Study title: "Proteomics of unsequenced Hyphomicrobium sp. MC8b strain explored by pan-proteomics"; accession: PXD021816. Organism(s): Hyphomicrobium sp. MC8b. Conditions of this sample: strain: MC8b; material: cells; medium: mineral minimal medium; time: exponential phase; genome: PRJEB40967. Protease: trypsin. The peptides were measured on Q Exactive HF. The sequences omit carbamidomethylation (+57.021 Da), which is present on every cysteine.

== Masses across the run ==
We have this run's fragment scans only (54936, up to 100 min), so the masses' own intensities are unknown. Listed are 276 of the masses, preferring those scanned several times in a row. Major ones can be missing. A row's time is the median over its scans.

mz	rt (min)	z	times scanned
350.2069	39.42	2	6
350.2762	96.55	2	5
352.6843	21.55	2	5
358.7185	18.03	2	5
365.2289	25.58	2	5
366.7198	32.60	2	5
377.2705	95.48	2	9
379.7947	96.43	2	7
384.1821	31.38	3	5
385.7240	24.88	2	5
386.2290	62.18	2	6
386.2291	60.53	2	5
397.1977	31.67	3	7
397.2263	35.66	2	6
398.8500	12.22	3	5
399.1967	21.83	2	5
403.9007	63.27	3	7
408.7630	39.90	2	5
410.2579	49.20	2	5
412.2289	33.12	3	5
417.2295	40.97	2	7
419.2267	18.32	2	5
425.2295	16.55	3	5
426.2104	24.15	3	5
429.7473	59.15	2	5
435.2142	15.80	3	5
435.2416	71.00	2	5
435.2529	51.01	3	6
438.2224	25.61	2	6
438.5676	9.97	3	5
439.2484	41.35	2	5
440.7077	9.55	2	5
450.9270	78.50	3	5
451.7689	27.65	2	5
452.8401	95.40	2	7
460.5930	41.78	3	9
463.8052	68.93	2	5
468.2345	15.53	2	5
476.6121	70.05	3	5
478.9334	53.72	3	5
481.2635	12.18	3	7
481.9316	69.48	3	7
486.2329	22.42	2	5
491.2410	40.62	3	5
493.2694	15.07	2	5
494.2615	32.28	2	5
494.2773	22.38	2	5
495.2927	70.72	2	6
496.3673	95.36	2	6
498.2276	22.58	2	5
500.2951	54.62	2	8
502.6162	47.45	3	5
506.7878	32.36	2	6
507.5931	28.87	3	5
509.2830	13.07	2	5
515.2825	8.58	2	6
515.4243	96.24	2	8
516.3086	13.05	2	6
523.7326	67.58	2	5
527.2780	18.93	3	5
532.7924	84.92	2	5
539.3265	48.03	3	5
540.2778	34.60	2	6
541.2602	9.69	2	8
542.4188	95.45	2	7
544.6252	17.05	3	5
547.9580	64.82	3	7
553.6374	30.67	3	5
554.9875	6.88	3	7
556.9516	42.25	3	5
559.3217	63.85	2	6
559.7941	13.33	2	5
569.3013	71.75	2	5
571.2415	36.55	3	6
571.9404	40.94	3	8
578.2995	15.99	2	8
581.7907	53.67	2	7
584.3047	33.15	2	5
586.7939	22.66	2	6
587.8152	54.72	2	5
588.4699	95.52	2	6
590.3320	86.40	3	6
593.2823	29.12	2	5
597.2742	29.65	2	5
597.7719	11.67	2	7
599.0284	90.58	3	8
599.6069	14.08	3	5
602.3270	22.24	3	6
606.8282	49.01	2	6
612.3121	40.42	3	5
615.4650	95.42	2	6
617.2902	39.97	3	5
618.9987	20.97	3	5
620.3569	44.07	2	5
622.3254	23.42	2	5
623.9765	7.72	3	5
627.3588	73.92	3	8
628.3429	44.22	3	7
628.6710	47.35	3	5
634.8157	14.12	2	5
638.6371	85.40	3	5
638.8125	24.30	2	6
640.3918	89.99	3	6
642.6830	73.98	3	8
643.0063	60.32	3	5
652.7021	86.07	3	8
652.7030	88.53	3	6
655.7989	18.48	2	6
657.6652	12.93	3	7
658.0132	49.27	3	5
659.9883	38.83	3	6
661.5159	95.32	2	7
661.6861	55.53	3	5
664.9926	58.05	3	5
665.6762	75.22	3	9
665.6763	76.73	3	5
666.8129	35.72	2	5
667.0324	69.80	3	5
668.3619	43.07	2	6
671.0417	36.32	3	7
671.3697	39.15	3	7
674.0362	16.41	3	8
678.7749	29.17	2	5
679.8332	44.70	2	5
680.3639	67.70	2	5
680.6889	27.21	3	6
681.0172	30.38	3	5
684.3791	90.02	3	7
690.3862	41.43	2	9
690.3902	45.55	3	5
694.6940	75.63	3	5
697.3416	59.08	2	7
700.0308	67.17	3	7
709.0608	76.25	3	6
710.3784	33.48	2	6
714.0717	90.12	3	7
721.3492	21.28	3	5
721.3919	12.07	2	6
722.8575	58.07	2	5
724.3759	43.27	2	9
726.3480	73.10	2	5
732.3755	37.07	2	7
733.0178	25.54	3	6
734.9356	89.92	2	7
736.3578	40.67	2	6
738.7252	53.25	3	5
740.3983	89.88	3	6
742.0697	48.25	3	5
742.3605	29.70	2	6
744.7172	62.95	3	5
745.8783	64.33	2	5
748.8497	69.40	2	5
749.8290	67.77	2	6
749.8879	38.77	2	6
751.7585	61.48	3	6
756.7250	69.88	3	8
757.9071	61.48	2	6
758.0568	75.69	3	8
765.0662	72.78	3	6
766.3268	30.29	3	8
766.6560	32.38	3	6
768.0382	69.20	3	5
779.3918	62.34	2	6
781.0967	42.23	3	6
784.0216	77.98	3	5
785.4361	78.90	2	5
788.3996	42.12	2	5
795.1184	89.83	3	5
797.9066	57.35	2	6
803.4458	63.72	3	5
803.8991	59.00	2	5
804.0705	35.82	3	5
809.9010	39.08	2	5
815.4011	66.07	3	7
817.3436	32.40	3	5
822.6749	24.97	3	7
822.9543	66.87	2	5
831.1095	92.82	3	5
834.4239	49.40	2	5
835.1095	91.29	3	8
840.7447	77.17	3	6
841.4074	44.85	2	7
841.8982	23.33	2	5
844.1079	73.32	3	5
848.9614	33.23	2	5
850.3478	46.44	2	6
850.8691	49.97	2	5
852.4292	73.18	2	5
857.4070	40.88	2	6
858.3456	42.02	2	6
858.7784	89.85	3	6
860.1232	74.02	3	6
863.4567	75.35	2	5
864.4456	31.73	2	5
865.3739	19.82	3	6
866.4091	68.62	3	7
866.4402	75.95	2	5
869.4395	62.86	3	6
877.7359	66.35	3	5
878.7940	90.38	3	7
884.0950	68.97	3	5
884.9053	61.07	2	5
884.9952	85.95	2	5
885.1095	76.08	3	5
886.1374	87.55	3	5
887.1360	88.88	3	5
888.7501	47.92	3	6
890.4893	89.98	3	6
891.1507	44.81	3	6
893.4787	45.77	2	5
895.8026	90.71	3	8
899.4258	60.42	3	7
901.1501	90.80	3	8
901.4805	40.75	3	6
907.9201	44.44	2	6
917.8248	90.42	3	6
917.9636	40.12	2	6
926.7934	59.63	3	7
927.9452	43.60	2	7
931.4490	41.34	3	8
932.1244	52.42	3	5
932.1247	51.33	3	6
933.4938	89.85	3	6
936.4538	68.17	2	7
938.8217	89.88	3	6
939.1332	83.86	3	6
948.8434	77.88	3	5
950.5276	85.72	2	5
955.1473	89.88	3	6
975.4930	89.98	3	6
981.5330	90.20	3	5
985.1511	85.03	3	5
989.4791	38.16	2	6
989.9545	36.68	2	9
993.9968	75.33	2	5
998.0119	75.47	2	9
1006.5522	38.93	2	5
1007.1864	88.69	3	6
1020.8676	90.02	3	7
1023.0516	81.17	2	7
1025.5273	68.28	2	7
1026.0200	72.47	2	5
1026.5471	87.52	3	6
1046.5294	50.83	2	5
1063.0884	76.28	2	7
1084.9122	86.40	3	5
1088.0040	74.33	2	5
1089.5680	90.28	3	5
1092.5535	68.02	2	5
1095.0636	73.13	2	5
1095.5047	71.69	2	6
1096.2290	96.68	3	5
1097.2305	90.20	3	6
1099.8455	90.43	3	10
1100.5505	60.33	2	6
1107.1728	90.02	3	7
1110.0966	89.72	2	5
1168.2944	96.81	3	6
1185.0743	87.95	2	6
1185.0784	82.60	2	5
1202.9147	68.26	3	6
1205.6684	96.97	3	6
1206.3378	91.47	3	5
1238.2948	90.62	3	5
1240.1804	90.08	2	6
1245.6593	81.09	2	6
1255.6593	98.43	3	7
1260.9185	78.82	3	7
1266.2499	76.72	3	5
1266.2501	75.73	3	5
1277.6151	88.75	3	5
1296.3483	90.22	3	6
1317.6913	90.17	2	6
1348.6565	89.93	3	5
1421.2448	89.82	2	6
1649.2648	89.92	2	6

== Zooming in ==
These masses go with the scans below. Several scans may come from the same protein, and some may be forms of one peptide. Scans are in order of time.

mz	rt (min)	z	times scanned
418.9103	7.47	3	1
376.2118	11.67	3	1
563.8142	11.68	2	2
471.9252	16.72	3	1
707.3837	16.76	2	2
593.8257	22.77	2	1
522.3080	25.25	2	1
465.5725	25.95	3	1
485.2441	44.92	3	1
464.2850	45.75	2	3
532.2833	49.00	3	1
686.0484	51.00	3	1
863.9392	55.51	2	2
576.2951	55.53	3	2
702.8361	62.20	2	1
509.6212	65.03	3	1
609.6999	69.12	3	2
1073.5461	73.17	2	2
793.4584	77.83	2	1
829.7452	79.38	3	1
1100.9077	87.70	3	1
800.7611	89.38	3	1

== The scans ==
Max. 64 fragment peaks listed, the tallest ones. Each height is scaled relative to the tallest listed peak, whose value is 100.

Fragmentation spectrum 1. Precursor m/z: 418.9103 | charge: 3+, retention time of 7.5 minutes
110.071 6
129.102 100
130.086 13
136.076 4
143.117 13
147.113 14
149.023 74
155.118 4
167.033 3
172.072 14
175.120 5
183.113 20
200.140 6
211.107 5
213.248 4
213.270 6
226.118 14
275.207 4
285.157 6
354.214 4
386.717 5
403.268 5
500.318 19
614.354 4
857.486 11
Potential peptides:
1. LNGIKDNPGAKK	very high, 99%
Protein: Large ribosomal subunit protein uL15 (rplO, N0BDG5, Hyphomicrobium denitrificans)
Annotated peaks: 129.102 y1-H2O, 130.086 y1-NH3, 147.113 y1, 200.140 a2, 211.107 b2-NH3, 226.118 internal PGA, 275.207 y2, 285.157 b3, 354.214 internal PGAK, 403.268 y4, 500.318 y5, 614.354 y6, 857.486 y8

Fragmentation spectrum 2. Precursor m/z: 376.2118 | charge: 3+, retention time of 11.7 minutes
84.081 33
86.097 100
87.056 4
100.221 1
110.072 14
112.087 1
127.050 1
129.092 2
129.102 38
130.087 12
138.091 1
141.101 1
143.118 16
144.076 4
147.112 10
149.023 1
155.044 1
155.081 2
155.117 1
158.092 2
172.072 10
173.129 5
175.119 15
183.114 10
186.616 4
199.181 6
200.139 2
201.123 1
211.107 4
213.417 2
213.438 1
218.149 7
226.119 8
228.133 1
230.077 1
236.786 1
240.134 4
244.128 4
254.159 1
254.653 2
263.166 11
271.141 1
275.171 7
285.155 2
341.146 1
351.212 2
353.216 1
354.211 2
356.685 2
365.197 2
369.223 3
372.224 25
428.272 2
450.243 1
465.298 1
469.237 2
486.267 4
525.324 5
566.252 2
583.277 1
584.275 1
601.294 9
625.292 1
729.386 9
Relative to scan 1, this peptide measures about 128.10 Da lighter. Recurring here: that scan's b3 and y1. Shifted by that mass: that scan's y4 to 275.171 (y3 here), y5 to 372.224 (y4 here), y6 to 486.267 (y5 here), y8 to 729.386 (y7 here).
Potential peptides:
1. LNGIKDNPGAK	very high, 99%
Protein: Large ribosomal subunit protein uL15 (rplO, N0BDG5, Hyphomicrobium denitrificans)
Annotated peaks: 84.081 imm K-NH3, 86.097 imm L/I, 87.056 imm N, 129.102 y1-H2O, 130.087 y1-NH3, 138.091 y3++, 144.076 internal NG-CO, 147.112 y1, 155.081 internal PG, 172.072 internal NG, 186.616 y4++, 200.139 a2, 201.123 y2-NH3, 211.107 b2-NH3, 218.149 y2, 226.119 internal PGA, 228.133 b2, 230.077 internal DN, 244.128 internal KD, 275.171 y3, 285.155 b3, 354.211 y4-H2O, 356.685 y7-NH3++, 365.197 y7++, 372.224 y4, 469.237 y5-NH3, 486.267 y5, 583.277 y6-H2O, 601.294 y6, 729.386 y7

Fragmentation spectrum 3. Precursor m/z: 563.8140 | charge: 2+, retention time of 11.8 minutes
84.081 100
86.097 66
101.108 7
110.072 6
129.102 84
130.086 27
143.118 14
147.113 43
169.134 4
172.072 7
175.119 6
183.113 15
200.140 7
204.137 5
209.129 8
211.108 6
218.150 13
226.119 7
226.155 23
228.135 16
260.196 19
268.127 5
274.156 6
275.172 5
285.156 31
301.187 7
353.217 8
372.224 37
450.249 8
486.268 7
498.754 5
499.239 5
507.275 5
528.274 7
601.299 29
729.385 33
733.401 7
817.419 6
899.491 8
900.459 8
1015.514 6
Same neutral mass as scan 2, in a different charge state and at about the same time. Recurring here: that scan's b3, y1, y2, y3, y4, y5, y6 and y7.
Potential peptides:
1. LNGIKDNPGAK	very high, 99%
Protein: Large ribosomal subunit protein uL15 (rplO, N0BDG5, Hyphomicrobium denitrificans)
Annotated peaks: 84.081 imm K-NH3, 86.097 imm L/I, 101.108 imm K, 129.102 y1-H2O, 130.086 y1-NH3, 147.113 y1, 172.072 internal NG, 200.140 a2, 211.108 b2-NH3, 218.150 y2, 226.119 internal PGA, 228.135 b2, 268.127 b3-NH3, 275.172 y3, 285.156 b3, 372.224 y4, 450.249 y9++, 486.268 y5, 498.754 y10-NH3++, 507.275 y10++, 601.299 y6, 729.385 y7, 899.491 y9

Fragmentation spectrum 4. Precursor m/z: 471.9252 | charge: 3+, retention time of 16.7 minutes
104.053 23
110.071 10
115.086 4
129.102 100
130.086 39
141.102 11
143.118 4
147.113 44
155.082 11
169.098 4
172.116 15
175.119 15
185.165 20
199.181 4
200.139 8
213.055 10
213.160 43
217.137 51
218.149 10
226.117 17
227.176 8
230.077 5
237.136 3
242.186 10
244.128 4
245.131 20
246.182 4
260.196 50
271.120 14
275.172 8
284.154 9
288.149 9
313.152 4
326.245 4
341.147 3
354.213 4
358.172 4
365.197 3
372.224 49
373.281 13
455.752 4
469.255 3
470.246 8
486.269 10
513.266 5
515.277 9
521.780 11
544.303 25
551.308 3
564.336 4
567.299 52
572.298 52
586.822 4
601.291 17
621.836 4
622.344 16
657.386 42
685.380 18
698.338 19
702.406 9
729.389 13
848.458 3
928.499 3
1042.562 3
Relative to scan 2, the neutral mass is about 287.14 Da heavier. The peaks in common include that scan's y1, y2, y3, y4, y5, y6, y7 and y7++. Moved by the same mass: that scan's b2 to 515.277 (b4 here), b3 to 572.298 (b5 here).
Potential peptides:
1. MRLNGIKDNPGAK	very high, 99%
Protein: Large ribosomal subunit protein uL15 (rplO, N0BDG5, Hyphomicrobium denitrificans)
Annotated peaks: 104.053 imm M, 129.102 y1-H2O, 130.086 y1-NH3, 147.113 y1, 200.139 y2-H2O, 218.149 y2, 226.117 internal PGA, 271.120 b2-NH3, 275.172 y3, 288.149 b2, 354.213 y4-H2O, 358.172 internal KDN, 365.197 y7++, 372.224 y4, 455.752 b8-H2O++, 486.269 y5, 513.266 b9-NH3++, 515.277 b4, 521.780 b9++, 544.303 a5, 572.298 b5, 601.291 y6, 657.386 a6, 685.380 b6, 729.389 y7, 928.499 b8, 1042.562 b9

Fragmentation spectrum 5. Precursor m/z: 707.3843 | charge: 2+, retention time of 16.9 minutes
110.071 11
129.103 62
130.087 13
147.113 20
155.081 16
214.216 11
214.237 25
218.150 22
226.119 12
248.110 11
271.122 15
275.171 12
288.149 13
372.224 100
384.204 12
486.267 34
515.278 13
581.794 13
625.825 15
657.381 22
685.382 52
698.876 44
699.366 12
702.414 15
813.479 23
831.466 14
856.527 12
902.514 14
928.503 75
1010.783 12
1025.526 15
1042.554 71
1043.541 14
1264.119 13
Same neutral mass as scan 4, at another charge and at about the same time. Recurring here: that scan's b6, b8, b9, y1, y2, y3, y4 and y5.
Potential peptides:
1. MRLNGIKDNPGAK	very high, 99%
Protein: Large ribosomal subunit protein uL15 (rplO, N0BDG5, Hyphomicrobium denitrificans)
Annotated peaks: 129.103 y1-H2O, 130.087 y1-NH3, 147.113 y1, 155.081 internal PG, 218.150 y2, 226.119 internal PGA, 271.122 b2-NH3, 275.171 y3, 288.149 b2, 372.224 y4, 384.204 b3-NH3, 486.267 y5, 515.278 b4, 625.825 b12-NH3++, 685.382 b6, 698.876 p-NH3++, 813.479 b7, 928.503 b8, 1025.526 b9-NH3, 1042.554 b9

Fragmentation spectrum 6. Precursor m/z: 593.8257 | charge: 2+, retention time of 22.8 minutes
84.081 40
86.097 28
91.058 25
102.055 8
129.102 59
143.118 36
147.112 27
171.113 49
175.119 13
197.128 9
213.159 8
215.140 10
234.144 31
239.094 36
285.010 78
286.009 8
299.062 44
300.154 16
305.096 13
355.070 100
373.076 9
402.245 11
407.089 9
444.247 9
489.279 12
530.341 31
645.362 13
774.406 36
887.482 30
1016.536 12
Potential peptides:
1. VAEIEDKINR	low, 50%
2. VAELEDKINR	low, 50%
The sequence fits with Ile and with Leu.
Protein: Transcription elongation factor GreA (greA, A0A1I7NWJ7, Hyphomicrobium facile)
Annotated peaks for the first candidate: 84.081 imm K-NH3, 86.097 imm L/I, 102.055 imm E, 143.118 a2, 171.113 b2, 175.119 y1, 300.154 b3, 402.245 y3, 444.247 y7++, 530.341 y4, 645.362 y5, 774.406 y6, 887.482 y7, 1016.536 y8

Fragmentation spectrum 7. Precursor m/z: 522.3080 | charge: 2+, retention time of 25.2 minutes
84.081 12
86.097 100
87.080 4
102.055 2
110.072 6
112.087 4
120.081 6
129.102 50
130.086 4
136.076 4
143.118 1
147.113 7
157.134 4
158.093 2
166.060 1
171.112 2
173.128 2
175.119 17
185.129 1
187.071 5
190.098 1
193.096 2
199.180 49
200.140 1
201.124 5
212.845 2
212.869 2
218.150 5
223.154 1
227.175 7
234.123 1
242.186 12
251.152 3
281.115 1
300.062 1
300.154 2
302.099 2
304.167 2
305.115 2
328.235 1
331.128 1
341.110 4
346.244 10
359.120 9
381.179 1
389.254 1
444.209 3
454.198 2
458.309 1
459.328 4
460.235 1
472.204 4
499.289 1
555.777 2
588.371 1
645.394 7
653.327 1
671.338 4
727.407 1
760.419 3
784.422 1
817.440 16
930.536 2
Potential peptides:
1. LLGDGEIKAK	very high, 99%
Protein: Large ribosomal subunit protein uL15 (rplO, N0BDG5, Hyphomicrobium denitrificans)
Annotated peaks: 84.081 imm K-NH3, 86.097 imm L/I, 102.055 imm E, 129.102 y1-H2O, 130.086 y1-NH3, 143.118 internal LG-CO, 147.113 y1, 171.112 internal LG, 187.071 internal GE, 199.180 a2, 200.140 y2-H2O, 201.124 y2-NH3, 218.150 y2, 227.175 b2, 242.186 internal IK, 300.154 internal GEI, 302.099 internal DGE, 328.235 y3-H2O, 346.244 y3, 359.120 internal GDGE, 459.328 y4, 588.371 y5, 645.394 y6, 760.419 y7, 817.440 y8

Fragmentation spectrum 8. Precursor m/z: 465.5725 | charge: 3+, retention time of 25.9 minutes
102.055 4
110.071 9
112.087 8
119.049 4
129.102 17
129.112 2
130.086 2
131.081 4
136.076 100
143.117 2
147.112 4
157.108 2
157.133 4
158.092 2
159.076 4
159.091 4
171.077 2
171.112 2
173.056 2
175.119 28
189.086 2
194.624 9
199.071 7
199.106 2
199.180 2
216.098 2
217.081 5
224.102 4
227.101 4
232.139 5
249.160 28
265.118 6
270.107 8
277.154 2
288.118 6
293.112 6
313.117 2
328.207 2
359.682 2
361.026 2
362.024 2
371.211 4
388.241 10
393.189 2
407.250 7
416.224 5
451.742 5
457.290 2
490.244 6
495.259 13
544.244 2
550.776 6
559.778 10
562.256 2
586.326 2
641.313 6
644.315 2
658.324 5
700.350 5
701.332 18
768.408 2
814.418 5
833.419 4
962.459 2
Potential peptides:
1. LYESALGGTDGRR	very high, 99%
Annotated peaks: 102.055 imm E, 112.087 imm R-NH3, 129.112 imm R, 131.081 internal SA-CO, 136.076 imm Y, 143.117 internal LG-CO, 157.108 y1-H2O, 158.092 y1-NH3, 159.076 internal SA, 171.112 internal LG, 173.056 internal DG, 175.119 y1, 189.086 internal ES-CO, 194.624 y3++, 199.071 internal ES-H2O, 216.098 internal GGT, 217.081 internal ES, 249.160 a2, 265.118 internal YE-CO, 270.107 internal ESA-H2O, 277.154 b2, 288.118 internal ESA, 293.112 internal YE, 359.682 y7++, 371.211 y3-NH3, 388.241 y3, 416.224 y8++, 451.742 y9++, 495.259 y10++, 550.776 y11-H2O++, 559.778 y11++, 641.313 y12++, 644.315 y6-NH3, 700.350 y7-H2O, 701.332 y7-NH3, 814.418 y8-NH3

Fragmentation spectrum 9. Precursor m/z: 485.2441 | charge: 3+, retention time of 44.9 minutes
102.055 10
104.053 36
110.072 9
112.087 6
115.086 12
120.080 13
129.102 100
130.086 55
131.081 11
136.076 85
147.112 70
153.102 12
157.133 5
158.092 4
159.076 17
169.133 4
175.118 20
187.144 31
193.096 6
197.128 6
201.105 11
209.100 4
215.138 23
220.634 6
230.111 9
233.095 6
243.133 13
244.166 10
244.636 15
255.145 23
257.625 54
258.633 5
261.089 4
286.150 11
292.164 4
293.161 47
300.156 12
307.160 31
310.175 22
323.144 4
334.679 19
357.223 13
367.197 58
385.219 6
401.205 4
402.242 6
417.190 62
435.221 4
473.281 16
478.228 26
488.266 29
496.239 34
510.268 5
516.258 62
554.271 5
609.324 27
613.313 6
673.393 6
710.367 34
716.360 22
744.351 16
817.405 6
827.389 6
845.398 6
Potential peptides:
1. MERVPMTLEGYK	low, 50%
2. MERVPMTIEGYK	low, 50%
The sequence fits with Ile and with Leu.
Protein: Transcription elongation factor GreA (greA, A0A1I7NWJ7, Hyphomicrobium facile)
Annotated peaks for the first candidate: 102.055 imm E, 104.053 imm M, 112.087 imm R-NH3, 129.102 y1-H2O, 130.086 y1-NH3, 136.076 imm Y, 147.112 y1, 169.133 internal VP-CO, 187.144 internal TL-CO, 197.128 internal VP, 209.100 b3++, 215.138 internal TL, 233.095 a2, 243.133 internal LE, 258.633 b4++, 261.089 b2, 286.150 internal ER, 292.164 y2-H2O, 300.156 internal LEG, 307.160 b5++, 310.175 y2, 367.197 y3, 385.219 internal ERV, 401.205 internal TLEG, 417.190 b3, 478.228 y4-H2O, 488.266 a4, 496.239 y4, 510.268 y9-H2O++, 516.258 b4, 609.324 y5, 613.313 b5, 710.367 y6, 716.360 a6, 744.351 b6, 817.405 a7, 827.389 b7-H2O, 845.398 b7

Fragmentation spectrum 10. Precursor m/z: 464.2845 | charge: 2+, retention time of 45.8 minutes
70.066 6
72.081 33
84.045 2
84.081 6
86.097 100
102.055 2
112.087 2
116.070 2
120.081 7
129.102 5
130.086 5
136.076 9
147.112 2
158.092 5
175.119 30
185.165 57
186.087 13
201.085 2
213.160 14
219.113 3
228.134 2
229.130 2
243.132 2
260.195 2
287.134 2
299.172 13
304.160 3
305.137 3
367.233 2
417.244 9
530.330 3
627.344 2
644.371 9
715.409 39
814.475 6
Potential peptides:
1. LVANLIER	very high, 99%
Protein: Ribose-phosphate pyrophosphokinase (prs, N0BFL2, Hyphomicrobium denitrificans)
Annotated peaks: 72.081 imm V, 84.045 imm E-H2O, 86.097 imm L/I, 102.055 imm E, 112.087 imm R-NH3, 158.092 y1-NH3, 175.119 y1, 185.165 a2, 186.087 internal AN, 213.160 b2, 228.134 internal NL, 243.132 internal IE, 287.134 y2-NH3, 299.172 internal ANL, 304.160 y2, 417.244 y3, 530.330 y4, 627.344 y5-NH3, 644.371 y5, 715.409 y6, 814.475 y7

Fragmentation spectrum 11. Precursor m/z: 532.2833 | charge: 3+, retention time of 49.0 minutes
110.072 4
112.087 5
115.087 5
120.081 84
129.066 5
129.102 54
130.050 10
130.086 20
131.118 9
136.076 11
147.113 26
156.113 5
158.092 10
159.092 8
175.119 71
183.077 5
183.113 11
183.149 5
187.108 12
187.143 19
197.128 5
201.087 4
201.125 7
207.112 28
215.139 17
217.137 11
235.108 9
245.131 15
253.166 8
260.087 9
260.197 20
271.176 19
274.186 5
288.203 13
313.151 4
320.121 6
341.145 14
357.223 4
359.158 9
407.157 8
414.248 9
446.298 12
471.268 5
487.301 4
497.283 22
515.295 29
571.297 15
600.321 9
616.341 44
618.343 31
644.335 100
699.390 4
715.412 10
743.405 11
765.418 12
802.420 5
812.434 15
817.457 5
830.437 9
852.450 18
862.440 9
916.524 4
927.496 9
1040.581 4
Potential peptides:
1. RSIGTEVSFGDSVLK	high, 90%
Annotated peaks: 112.087 imm R-NH3, 120.081 imm F, 129.102 y1-H2O, 130.086 y1-NH3, 147.113 y1, 183.113 internal SI-H2O, 187.108 internal VS, 201.125 internal SI, 207.112 internal SF-CO, 215.139 y4-NH3++, 235.108 internal SF, 260.087 internal GDS, 260.197 y2, 357.223 b3, 359.158 internal GDSV, 407.157 internal SFGD, 414.248 b4, 446.298 y4, 487.301 a5, 497.283 b5-H2O, 515.295 b5, 616.341 a6, 618.343 y6, 644.335 b6, 715.412 a7, 743.405 b7, 765.418 y7, 812.434 b8-H2O, 830.437 b8, 852.450 y8

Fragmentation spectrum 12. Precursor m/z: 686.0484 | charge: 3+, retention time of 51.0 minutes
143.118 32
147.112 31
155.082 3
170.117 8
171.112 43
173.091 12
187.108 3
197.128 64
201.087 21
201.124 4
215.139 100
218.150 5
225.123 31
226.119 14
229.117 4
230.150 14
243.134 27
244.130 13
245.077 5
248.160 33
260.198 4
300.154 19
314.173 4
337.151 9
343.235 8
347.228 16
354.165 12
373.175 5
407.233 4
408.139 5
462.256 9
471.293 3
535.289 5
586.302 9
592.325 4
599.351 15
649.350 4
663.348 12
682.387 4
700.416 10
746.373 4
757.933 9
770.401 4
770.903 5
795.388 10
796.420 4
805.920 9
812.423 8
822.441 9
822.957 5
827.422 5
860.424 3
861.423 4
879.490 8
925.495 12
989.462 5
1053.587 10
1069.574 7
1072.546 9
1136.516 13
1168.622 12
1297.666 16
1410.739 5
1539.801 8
Potential peptides:
1. VAEIEDKINRAEVIDITK	high, 90%
Protein: Transcription elongation factor GreA (greA, A0A1I7NWJ7, Hyphomicrobium facile)
Annotated peaks: 143.118 a2, 147.112 y1, 171.112 b2, 230.150 y2-H2O, 248.160 y2, 300.154 b3, 314.173 internal AEI, 343.235 y3-H2O, 700.416 y12++, 757.933 y13++, 1168.622 b10

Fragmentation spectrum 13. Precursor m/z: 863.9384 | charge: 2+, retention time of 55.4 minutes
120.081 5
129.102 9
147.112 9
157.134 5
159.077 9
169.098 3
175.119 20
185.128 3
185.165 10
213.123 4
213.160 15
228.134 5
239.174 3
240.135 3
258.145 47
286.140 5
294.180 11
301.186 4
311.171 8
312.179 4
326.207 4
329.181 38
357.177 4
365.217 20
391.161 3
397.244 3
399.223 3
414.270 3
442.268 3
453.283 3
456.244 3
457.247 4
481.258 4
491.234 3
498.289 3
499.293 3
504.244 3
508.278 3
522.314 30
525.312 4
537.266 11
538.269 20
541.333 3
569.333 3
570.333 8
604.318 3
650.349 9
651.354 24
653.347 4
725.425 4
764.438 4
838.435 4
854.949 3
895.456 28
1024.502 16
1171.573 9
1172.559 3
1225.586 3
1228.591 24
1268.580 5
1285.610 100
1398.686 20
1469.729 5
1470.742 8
Potential peptides:
1. TGVAIGGFEGGQMPLHR	very high, 99%
Protein: Large ribosomal subunit protein uL15 (rplO, N0BDG5, Hyphomicrobium denitrificans)
Annotated peaks: 120.081 imm F, 157.134 internal AI-CO, 159.077 b2, 175.119 y1, 185.128 internal AI, 228.134 internal GVA, 240.135 b3-H2O, 258.145 b3, 301.186 a4, 311.171 b4-H2O, 312.179 y2, 329.181 b4, 391.161 internal GGFE, 414.270 a5, 442.268 b5, 499.293 b6, 504.244 y9-NH3++, 522.314 y4, 653.347 y5, 838.435 y7, 895.456 y8, 1024.502 y9, 1171.573 y10, 1228.591 y11, 1268.580 y12-NH3, 1285.610 y12, 1398.686 y13, 1469.729 y14, 1470.742 y14 isotope

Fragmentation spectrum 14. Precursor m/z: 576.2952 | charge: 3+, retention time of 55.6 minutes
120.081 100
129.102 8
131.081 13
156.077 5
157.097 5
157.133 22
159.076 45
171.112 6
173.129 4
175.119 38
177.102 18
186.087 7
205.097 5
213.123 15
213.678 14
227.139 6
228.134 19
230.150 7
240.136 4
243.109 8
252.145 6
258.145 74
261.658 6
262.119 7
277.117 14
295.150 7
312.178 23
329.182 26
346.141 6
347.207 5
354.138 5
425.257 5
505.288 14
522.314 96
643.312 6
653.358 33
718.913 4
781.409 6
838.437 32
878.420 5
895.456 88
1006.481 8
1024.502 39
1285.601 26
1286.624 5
Same neutral mass as scan 13, in a different charge state and at about the same time. Shared peaks include scan 13's y1, y2, y4, y5, y7, y8, y9 and y12.
Potential peptides:
1. TGVAIGGFEGGQMPLHR	very high, 99%
Protein: Large ribosomal subunit protein uL15 (rplO, N0BDG5, Hyphomicrobium denitrificans)
Annotated peaks: 120.081 imm F, 129.102 internal GV-CO, 131.081 a2, 157.097 internal GV, 159.076 b2, 171.112 internal VA, 175.119 y1, 177.102 internal GF-CO, 186.087 internal GQ, 205.097 internal GF, 228.134 internal GVA, 230.150 a3, 240.136 b3-H2O, 243.109 internal GGQ, 258.145 b3, 261.658 y4++, 262.119 internal GGF, 277.117 internal FE, 295.150 y2-NH3, 312.178 y2, 329.182 b4, 425.257 y3, 505.288 y4-NH3, 522.314 y4, 643.312 y12++, 653.358 y5, 781.409 y6, 838.437 y7, 878.420 y8-NH3, 895.456 y8, 1006.481 y9-H2O, 1024.502 y9, 1285.601 y12

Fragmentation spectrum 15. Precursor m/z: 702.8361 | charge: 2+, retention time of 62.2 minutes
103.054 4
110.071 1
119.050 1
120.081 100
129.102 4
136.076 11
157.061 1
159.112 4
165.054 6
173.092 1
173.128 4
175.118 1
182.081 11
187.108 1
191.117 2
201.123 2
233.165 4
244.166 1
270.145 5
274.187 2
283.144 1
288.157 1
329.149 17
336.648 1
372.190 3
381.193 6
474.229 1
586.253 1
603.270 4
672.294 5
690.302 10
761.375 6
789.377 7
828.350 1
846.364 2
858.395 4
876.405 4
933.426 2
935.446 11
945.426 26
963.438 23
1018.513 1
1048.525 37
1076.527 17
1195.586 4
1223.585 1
Potential peptides:
1. TSREESVSSLFY	very high, 99%
Protein: Ribose-phosphate pyrophosphokinase (prs, N0BFL2, Hyphomicrobium denitrificans)
Annotated peaks: 120.081 imm F, 136.076 imm Y, 159.112 internal SV-CO, 173.128 internal SL-CO, 182.081 y1, 187.108 internal SV, 201.123 internal SL, 270.145 internal SSL-H2O, 288.157 internal SSL, 329.149 y2, 336.648 b6-H2O++, 474.229 b4, 586.253 b5-NH3, 603.270 b5, 672.294 b6-H2O, 690.302 b6, 761.375 a7, 789.377 b7, 858.395 b8-H2O, 876.405 b8, 935.446 a9, 945.426 b9-H2O, 963.438 b9, 1048.525 a10, 1076.527 b10, 1195.586 a11, 1223.585 b11

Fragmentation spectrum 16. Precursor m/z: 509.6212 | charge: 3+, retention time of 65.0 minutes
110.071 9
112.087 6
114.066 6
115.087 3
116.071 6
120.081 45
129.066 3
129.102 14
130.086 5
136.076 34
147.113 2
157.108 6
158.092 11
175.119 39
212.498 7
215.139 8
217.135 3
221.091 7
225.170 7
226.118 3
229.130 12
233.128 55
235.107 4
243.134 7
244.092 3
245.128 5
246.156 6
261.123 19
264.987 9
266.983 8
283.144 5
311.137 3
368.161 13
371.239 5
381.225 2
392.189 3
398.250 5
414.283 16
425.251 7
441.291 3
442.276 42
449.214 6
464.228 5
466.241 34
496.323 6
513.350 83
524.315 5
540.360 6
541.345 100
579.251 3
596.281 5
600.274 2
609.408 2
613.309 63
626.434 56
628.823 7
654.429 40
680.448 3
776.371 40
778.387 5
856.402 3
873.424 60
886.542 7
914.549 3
Potential peptides:
1. RITAVIPYFGYAR	very high, 99%
Protein: Ribose-phosphate pyrophosphokinase (prs, N0BFL2, Hyphomicrobium denitrificans)
Annotated peaks: 112.087 imm R-NH3, 120.081 imm F, 136.076 imm Y, 157.108 y1-H2O, 158.092 y1-NH3, 175.119 y1, 215.139 internal IT, 221.091 internal GY, 229.130 y2-NH3, 233.128 internal PY-CO, 235.107 internal YA, 246.156 y2, 261.123 internal PY, 283.144 internal YF-CO, 311.137 internal YF, 368.161 internal YFG, 371.239 b3, 392.189 y3-NH3, 414.283 a4, 425.251 b4-NH3, 442.276 b4, 449.214 y4-NH3, 466.241 y4, 513.350 a5, 524.315 b5-NH3, 541.345 b5, 596.281 y5-NH3, 613.309 y5, 626.434 a6, 654.429 b6, 776.371 y6, 856.402 y7-NH3, 873.424 y7, 914.549 b8

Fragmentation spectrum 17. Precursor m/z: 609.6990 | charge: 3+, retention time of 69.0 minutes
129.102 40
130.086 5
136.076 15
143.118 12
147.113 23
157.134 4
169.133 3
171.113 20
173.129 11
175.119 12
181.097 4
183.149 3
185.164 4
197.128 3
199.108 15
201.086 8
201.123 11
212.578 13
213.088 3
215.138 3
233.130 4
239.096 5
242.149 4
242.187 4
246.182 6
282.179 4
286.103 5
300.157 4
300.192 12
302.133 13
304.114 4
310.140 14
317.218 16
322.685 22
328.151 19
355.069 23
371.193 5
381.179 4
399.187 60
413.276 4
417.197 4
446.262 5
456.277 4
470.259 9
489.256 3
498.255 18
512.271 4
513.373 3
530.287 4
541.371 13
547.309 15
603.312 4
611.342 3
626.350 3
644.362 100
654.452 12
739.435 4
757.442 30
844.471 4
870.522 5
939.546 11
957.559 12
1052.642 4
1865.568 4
Potential peptides:
1. LKSLVITDSILPTEAVK	very high, 99%
Protein: Ribose-phosphate pyrophosphokinase (prs, N0BFL2, Hyphomicrobium denitrificans)
Annotated peaks: 129.102 y1-H2O, 130.086 y1-NH3, 143.118 internal AV-CO, 147.113 y1, 171.113 internal AV, 173.129 internal SL-CO, 181.097 internal PT-H2O, 197.128 internal IT-H2O, 199.108 internal PT, 201.086 internal EA, 201.123 internal SL, 215.138 internal IT, 242.187 b2, 246.182 y2, 286.103 internal TDS-H2O, 300.157 internal EAV, 300.192 y3-NH3, 302.133 internal TEA, 304.114 internal TDS, 310.140 internal PTE-H2O, 317.218 y3, 322.685 y6++, 328.151 internal PTE, 399.187 internal PTEA, 413.276 internal SLVI, 417.197 internal ITDS, 446.262 y4, 498.255 internal PTEAV, 513.373 a5, 530.287 y5-NH3, 541.371 b5, 547.309 y5, 626.350 y6-H2O, 644.362 y6, 654.452 b6, 739.435 y7-H2O, 757.442 y7, 870.522 b8, 939.546 b9-H2O, 957.559 b9, 1052.642 b10-H2O

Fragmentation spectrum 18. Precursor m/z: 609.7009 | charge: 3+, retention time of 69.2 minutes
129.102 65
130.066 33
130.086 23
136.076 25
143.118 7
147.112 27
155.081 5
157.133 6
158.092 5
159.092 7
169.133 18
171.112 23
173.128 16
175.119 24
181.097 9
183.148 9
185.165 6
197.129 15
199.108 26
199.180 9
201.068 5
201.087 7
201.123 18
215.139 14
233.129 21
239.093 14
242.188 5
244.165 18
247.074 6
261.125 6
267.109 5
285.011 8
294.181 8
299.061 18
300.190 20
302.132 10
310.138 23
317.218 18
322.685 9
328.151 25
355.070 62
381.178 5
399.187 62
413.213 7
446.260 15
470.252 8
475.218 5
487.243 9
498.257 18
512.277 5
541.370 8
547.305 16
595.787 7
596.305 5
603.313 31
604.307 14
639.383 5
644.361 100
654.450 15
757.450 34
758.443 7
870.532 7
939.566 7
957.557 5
The same precursor as scan 17 and at about the same time. Recurring here: that scan's b9, y1, y3, y4, y5, y6, y6++ and y7.
Potential peptides:
1. LKSLVITDSILPTEAVK	very high, 99%
Protein: Ribose-phosphate pyrophosphokinase (prs, N0BFL2, Hyphomicrobium denitrificans)
Annotated peaks: 129.102 y1-H2O, 130.086 y1-NH3, 147.112 y1, 242.188 b2, 300.190 y3-NH3, 310.138 internal PTE-H2O, 317.218 y3, 322.685 y6++, 328.151 internal PTE, 399.187 internal PTEA, 446.260 y4, 498.257 internal PTEAV, 541.370 b5, 547.305 y5, 644.361 y6, 654.450 b6, 757.450 y7, 870.532 b8, 939.566 b9-H2O, 957.557 b9

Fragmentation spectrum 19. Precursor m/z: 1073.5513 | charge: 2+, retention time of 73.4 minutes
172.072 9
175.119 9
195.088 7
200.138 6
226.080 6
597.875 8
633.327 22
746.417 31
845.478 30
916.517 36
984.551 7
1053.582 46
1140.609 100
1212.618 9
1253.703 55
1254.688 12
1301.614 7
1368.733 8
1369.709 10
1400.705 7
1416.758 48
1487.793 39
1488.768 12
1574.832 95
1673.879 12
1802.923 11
Potential peptides:
1. NGATEVSAYISHAVLSGGAVSR	very high, 99%
Protein: Ribose-phosphate pyrophosphokinase (prs, N0BFL2, Hyphomicrobium denitrificans)
Annotated peaks: 172.072 b2, 175.119 y1, 226.080 b3-NH3, 633.327 y7, 746.417 y8, 845.478 y9, 916.517 y10, 1053.582 y11, 1140.609 y12, 1253.703 y13, 1301.614 b13, 1400.705 b14, 1416.758 y14, 1487.793 y15, 1574.832 y16, 1673.879 y17, 1802.923 y18

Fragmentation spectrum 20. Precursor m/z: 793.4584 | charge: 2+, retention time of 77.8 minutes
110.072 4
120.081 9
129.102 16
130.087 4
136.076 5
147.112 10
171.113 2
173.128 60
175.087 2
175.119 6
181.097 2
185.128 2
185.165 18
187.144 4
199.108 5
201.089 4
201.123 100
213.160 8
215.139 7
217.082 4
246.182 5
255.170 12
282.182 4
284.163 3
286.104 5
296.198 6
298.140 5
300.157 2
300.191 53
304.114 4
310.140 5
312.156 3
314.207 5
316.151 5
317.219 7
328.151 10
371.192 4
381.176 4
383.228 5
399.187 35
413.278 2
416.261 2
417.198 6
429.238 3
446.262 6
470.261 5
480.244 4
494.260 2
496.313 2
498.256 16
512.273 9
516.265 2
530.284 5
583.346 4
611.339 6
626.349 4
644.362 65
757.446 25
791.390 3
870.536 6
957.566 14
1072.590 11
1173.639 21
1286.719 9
Against scan 17, this peptide measures about 241.17 Da lighter. Recurring here: that scan's y1, y2, y3, y4, y6 and y7. Moved by the same mass: scan 17's b5 to 300.191 (b3 here), b6 to 413.278 (b4 here).
Potential peptides:
1. SLVITDSILPTEAVK	very high, 99%
Protein: Ribose-phosphate pyrophosphokinase (prs, N0BFL2, Hyphomicrobium denitrificans)
Annotated peaks: 129.102 y1-H2O, 130.087 y1-NH3, 147.112 y1, 171.113 internal AV, 173.128 a2, 181.097 internal PT-H2O, 185.165 internal LV-CO, 187.144 internal IT-CO, 199.108 internal PT, 201.089 internal EA, 201.123 b2, 213.160 internal LV, 215.139 internal IT, 217.082 internal TD, 246.182 y2, 282.182 b3-H2O, 286.104 internal TDS-H2O, 296.198 internal VIT-H2O, 298.140 internal DSI-H2O, 300.157 internal EAV, 300.191 b3, 304.114 internal TDS, 310.140 internal PTE-H2O, 314.207 internal VIT, 316.151 internal DSI, 317.219 y3, 328.151 internal PTE, 399.187 internal PTEA, 413.278 b4, 417.198 internal ITDS, 429.238 y4-NH3, 446.262 y4, 496.313 b5-H2O, 498.256 internal PTEAV, 530.284 y5-NH3, 611.339 b6-H2O, 626.349 y6-H2O, 644.362 y6, 757.446 y7, 870.536 y8, 957.566 y9, 1072.590 y10, 1173.639 y11, 1286.719 y12

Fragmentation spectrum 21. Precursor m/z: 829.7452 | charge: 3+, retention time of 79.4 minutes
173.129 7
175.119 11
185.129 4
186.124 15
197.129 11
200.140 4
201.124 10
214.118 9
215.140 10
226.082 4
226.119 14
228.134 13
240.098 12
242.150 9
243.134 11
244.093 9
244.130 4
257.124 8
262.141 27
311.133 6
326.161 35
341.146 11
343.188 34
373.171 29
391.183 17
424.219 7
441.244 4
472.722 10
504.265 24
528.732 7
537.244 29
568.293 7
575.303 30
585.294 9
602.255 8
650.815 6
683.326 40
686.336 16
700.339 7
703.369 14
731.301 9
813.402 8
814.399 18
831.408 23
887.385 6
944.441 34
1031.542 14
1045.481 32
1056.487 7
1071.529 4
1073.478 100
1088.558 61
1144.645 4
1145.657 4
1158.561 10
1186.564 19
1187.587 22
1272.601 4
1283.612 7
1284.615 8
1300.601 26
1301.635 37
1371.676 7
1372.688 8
Potential peptides:
1. WRPQDFNEINVGTLQQAIDDK	very high, 99%
Protein: Large ribosomal subunit protein uL15 (rplO, N0BDG5, Hyphomicrobium denitrificans)
Annotated peaks: 185.129 internal AI, 186.124 internal NV-CO, 197.129 internal TL-H2O, 200.140 internal IN-CO, 214.118 internal NV, 215.140 internal TL, 226.119 internal PQ, 228.134 internal IN, 242.150 internal LQ, 243.134 internal EI, 244.093 internal QD, 244.130 y2-H2O, 257.124 internal QQ, 262.141 y2, 326.161 b2-NH3, 341.146 internal PQD, 343.188 b2, 441.244 internal LQQA, 472.722 b7++, 528.732 b8-NH3++, 537.244 b8++, 568.293 b4, 602.255 internal PQDFN, 650.815 b10++, 683.326 b5, 700.339 b11++, 731.301 internal PQDFNE, 944.441 b7, 1031.542 y9, 1045.481 a8, 1071.529 y10-NH3, 1073.478 b8, 1088.558 y10, 1186.564 b9, 1300.601 b10

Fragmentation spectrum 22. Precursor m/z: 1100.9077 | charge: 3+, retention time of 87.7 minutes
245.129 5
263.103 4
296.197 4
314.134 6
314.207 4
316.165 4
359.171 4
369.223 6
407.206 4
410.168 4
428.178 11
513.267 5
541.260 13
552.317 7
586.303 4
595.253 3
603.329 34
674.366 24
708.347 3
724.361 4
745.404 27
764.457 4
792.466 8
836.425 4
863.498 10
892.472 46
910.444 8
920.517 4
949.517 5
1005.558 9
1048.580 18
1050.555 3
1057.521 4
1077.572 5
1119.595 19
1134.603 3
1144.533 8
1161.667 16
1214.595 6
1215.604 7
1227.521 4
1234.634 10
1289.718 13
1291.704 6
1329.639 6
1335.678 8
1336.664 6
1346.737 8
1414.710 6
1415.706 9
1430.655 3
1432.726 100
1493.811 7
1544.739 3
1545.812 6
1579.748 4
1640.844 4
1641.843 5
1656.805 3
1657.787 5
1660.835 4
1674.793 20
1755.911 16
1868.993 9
Potential peptides:
1. VLTLDLHAGQIQGFFDIPTDNLFAAPVMTR	very high, 99%
Protein: Ribose-phosphate pyrophosphokinase (prs, N0BFL2, Hyphomicrobium denitrificans)
Annotated peaks: 245.129 y4-NH3++, 263.103 internal FD, 296.197 b3-H2O, 314.134 internal PTD, 314.207 b3, 407.206 y3, 410.168 internal FFD, 428.178 internal PTDN, 541.260 internal PTDNL, 586.303 y5-NH3, 603.329 y5, 674.366 y6, 708.347 y13-NH3++, 745.404 y7, 792.466 b7, 863.498 b8, 892.472 y8, 920.517 b9, 1005.558 y9, 1048.580 b10, 1119.595 y10, 1161.667 b11, 1234.634 y11, 1289.718 b12, 1335.678 y12, 1346.737 b13, 1414.710 y13-H2O, 1415.706 y13-NH3, 1432.726 y13, 1493.811 b14, 1545.812 y14, 1660.835 y15, 1755.911 b16, 1868.993 b17

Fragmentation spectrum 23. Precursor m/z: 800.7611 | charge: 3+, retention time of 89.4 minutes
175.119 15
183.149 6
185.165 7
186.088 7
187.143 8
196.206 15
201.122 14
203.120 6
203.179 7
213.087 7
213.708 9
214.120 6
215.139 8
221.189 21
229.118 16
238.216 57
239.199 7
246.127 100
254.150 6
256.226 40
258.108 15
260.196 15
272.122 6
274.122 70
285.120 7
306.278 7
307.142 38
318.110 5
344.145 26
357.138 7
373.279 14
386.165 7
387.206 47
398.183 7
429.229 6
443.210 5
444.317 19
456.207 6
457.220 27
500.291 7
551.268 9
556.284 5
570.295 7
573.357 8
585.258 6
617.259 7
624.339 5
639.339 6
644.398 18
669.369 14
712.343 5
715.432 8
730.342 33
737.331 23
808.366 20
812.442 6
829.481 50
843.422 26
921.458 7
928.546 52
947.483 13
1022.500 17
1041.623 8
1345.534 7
Potential peptides:
1. CILIDDIVDSGGTLVNAAEALLK	very high, 99%
Protein: Ribose-phosphate pyrophosphokinase (prs, N0BFL2, Hyphomicrobium denitrificans)
Annotated peaks: 186.088 internal NA, 187.143 y3++, 201.122 internal ID-CO, 214.120 internal VN, 215.139 internal TL, 229.118 internal ID, 246.127 a2, 260.196 y2, 272.122 internal AAE, 274.122 b2, 344.145 internal IDD, 373.279 y3, 386.165 internal NAAE, 387.206 b3, 443.210 internal DDIV, 444.317 y4, 500.291 b4, 573.357 y5, 644.398 y6, 712.343 b6-H2O, 715.432 y7, 730.342 b6, 812.442 y8-NH3, 829.481 y8, 843.422 b7, 928.546 y9, 1041.623 y10

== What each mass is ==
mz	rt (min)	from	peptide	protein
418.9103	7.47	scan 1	LNGIKDNPGAKK	rplO
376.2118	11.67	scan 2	LNGIKDNPGAK	rplO
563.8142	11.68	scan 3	LNGIKDNPGAK	rplO
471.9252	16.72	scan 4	MRLNGIKDNPGAK	rplO
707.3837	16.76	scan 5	MRLNGIKDNPGAK	rplO
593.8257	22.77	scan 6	VAEIEDKINR (I or L uncertain)	greA
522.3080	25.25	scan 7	LLGDGEIKAK	rplO
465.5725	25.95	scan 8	LYESALGGTDGRR	-
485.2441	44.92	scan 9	MERVPMTLEGYK (I or L uncertain)	greA
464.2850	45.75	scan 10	LVANLIER	prs
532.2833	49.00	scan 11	RSIGTEVSFGDSVLK	-
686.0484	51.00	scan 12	VAEIEDKINRAEVIDITK	greA
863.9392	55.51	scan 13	TGVAIGGFEGGQMPLHR	rplO
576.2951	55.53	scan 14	TGVAIGGFEGGQMPLHR	rplO
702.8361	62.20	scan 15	TSREESVSSLFY	prs
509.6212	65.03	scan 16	RITAVIPYFGYAR	prs
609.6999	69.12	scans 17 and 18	LKSLVITDSILPTEAVK	prs
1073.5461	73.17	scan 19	NGATEVSAYISHAVLSGGAVSR	prs
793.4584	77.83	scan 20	SLVITDSILPTEAVK	prs
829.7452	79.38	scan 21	WRPQDFNEINVGTLQQAIDDK	rplO
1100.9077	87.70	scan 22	VLTLDLHAGQIQGFFDIPTDNLFAAPVMTR	prs
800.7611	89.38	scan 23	CILIDDIVDSGGTLVNAAEALLK	prs

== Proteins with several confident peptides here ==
- Scans 1, 2, 3, 4, 5, 7, 13, 14 and 21: 6 peptides of Large ribosomal subunit protein uL15 (rplO, N0BDG5, Hyphomicrobium denitrificans). These scans cover residues 1-14, 42-58, 68-88 and 116-125 of its 183 residues.
- Scans 6, 9 and 12: 3 peptides of Transcription elongation factor GreA (greA, A0A1I7NWJ7, Hyphomicrobium facile). These scans cover residues 1-12 and 62-79 of its 157 residues.
- Scans 10, 15, 16, 17, 18, 19, 20, 22 and 23: 8 peptides of Ribose-phosphate pyrophosphokinase (prs, N0BFL2, Hyphomicrobium denitrificans). These scans cover residues 81-93, 108-115, 121-150, 213-257, 263-279 and 300-311 of its 311 residues.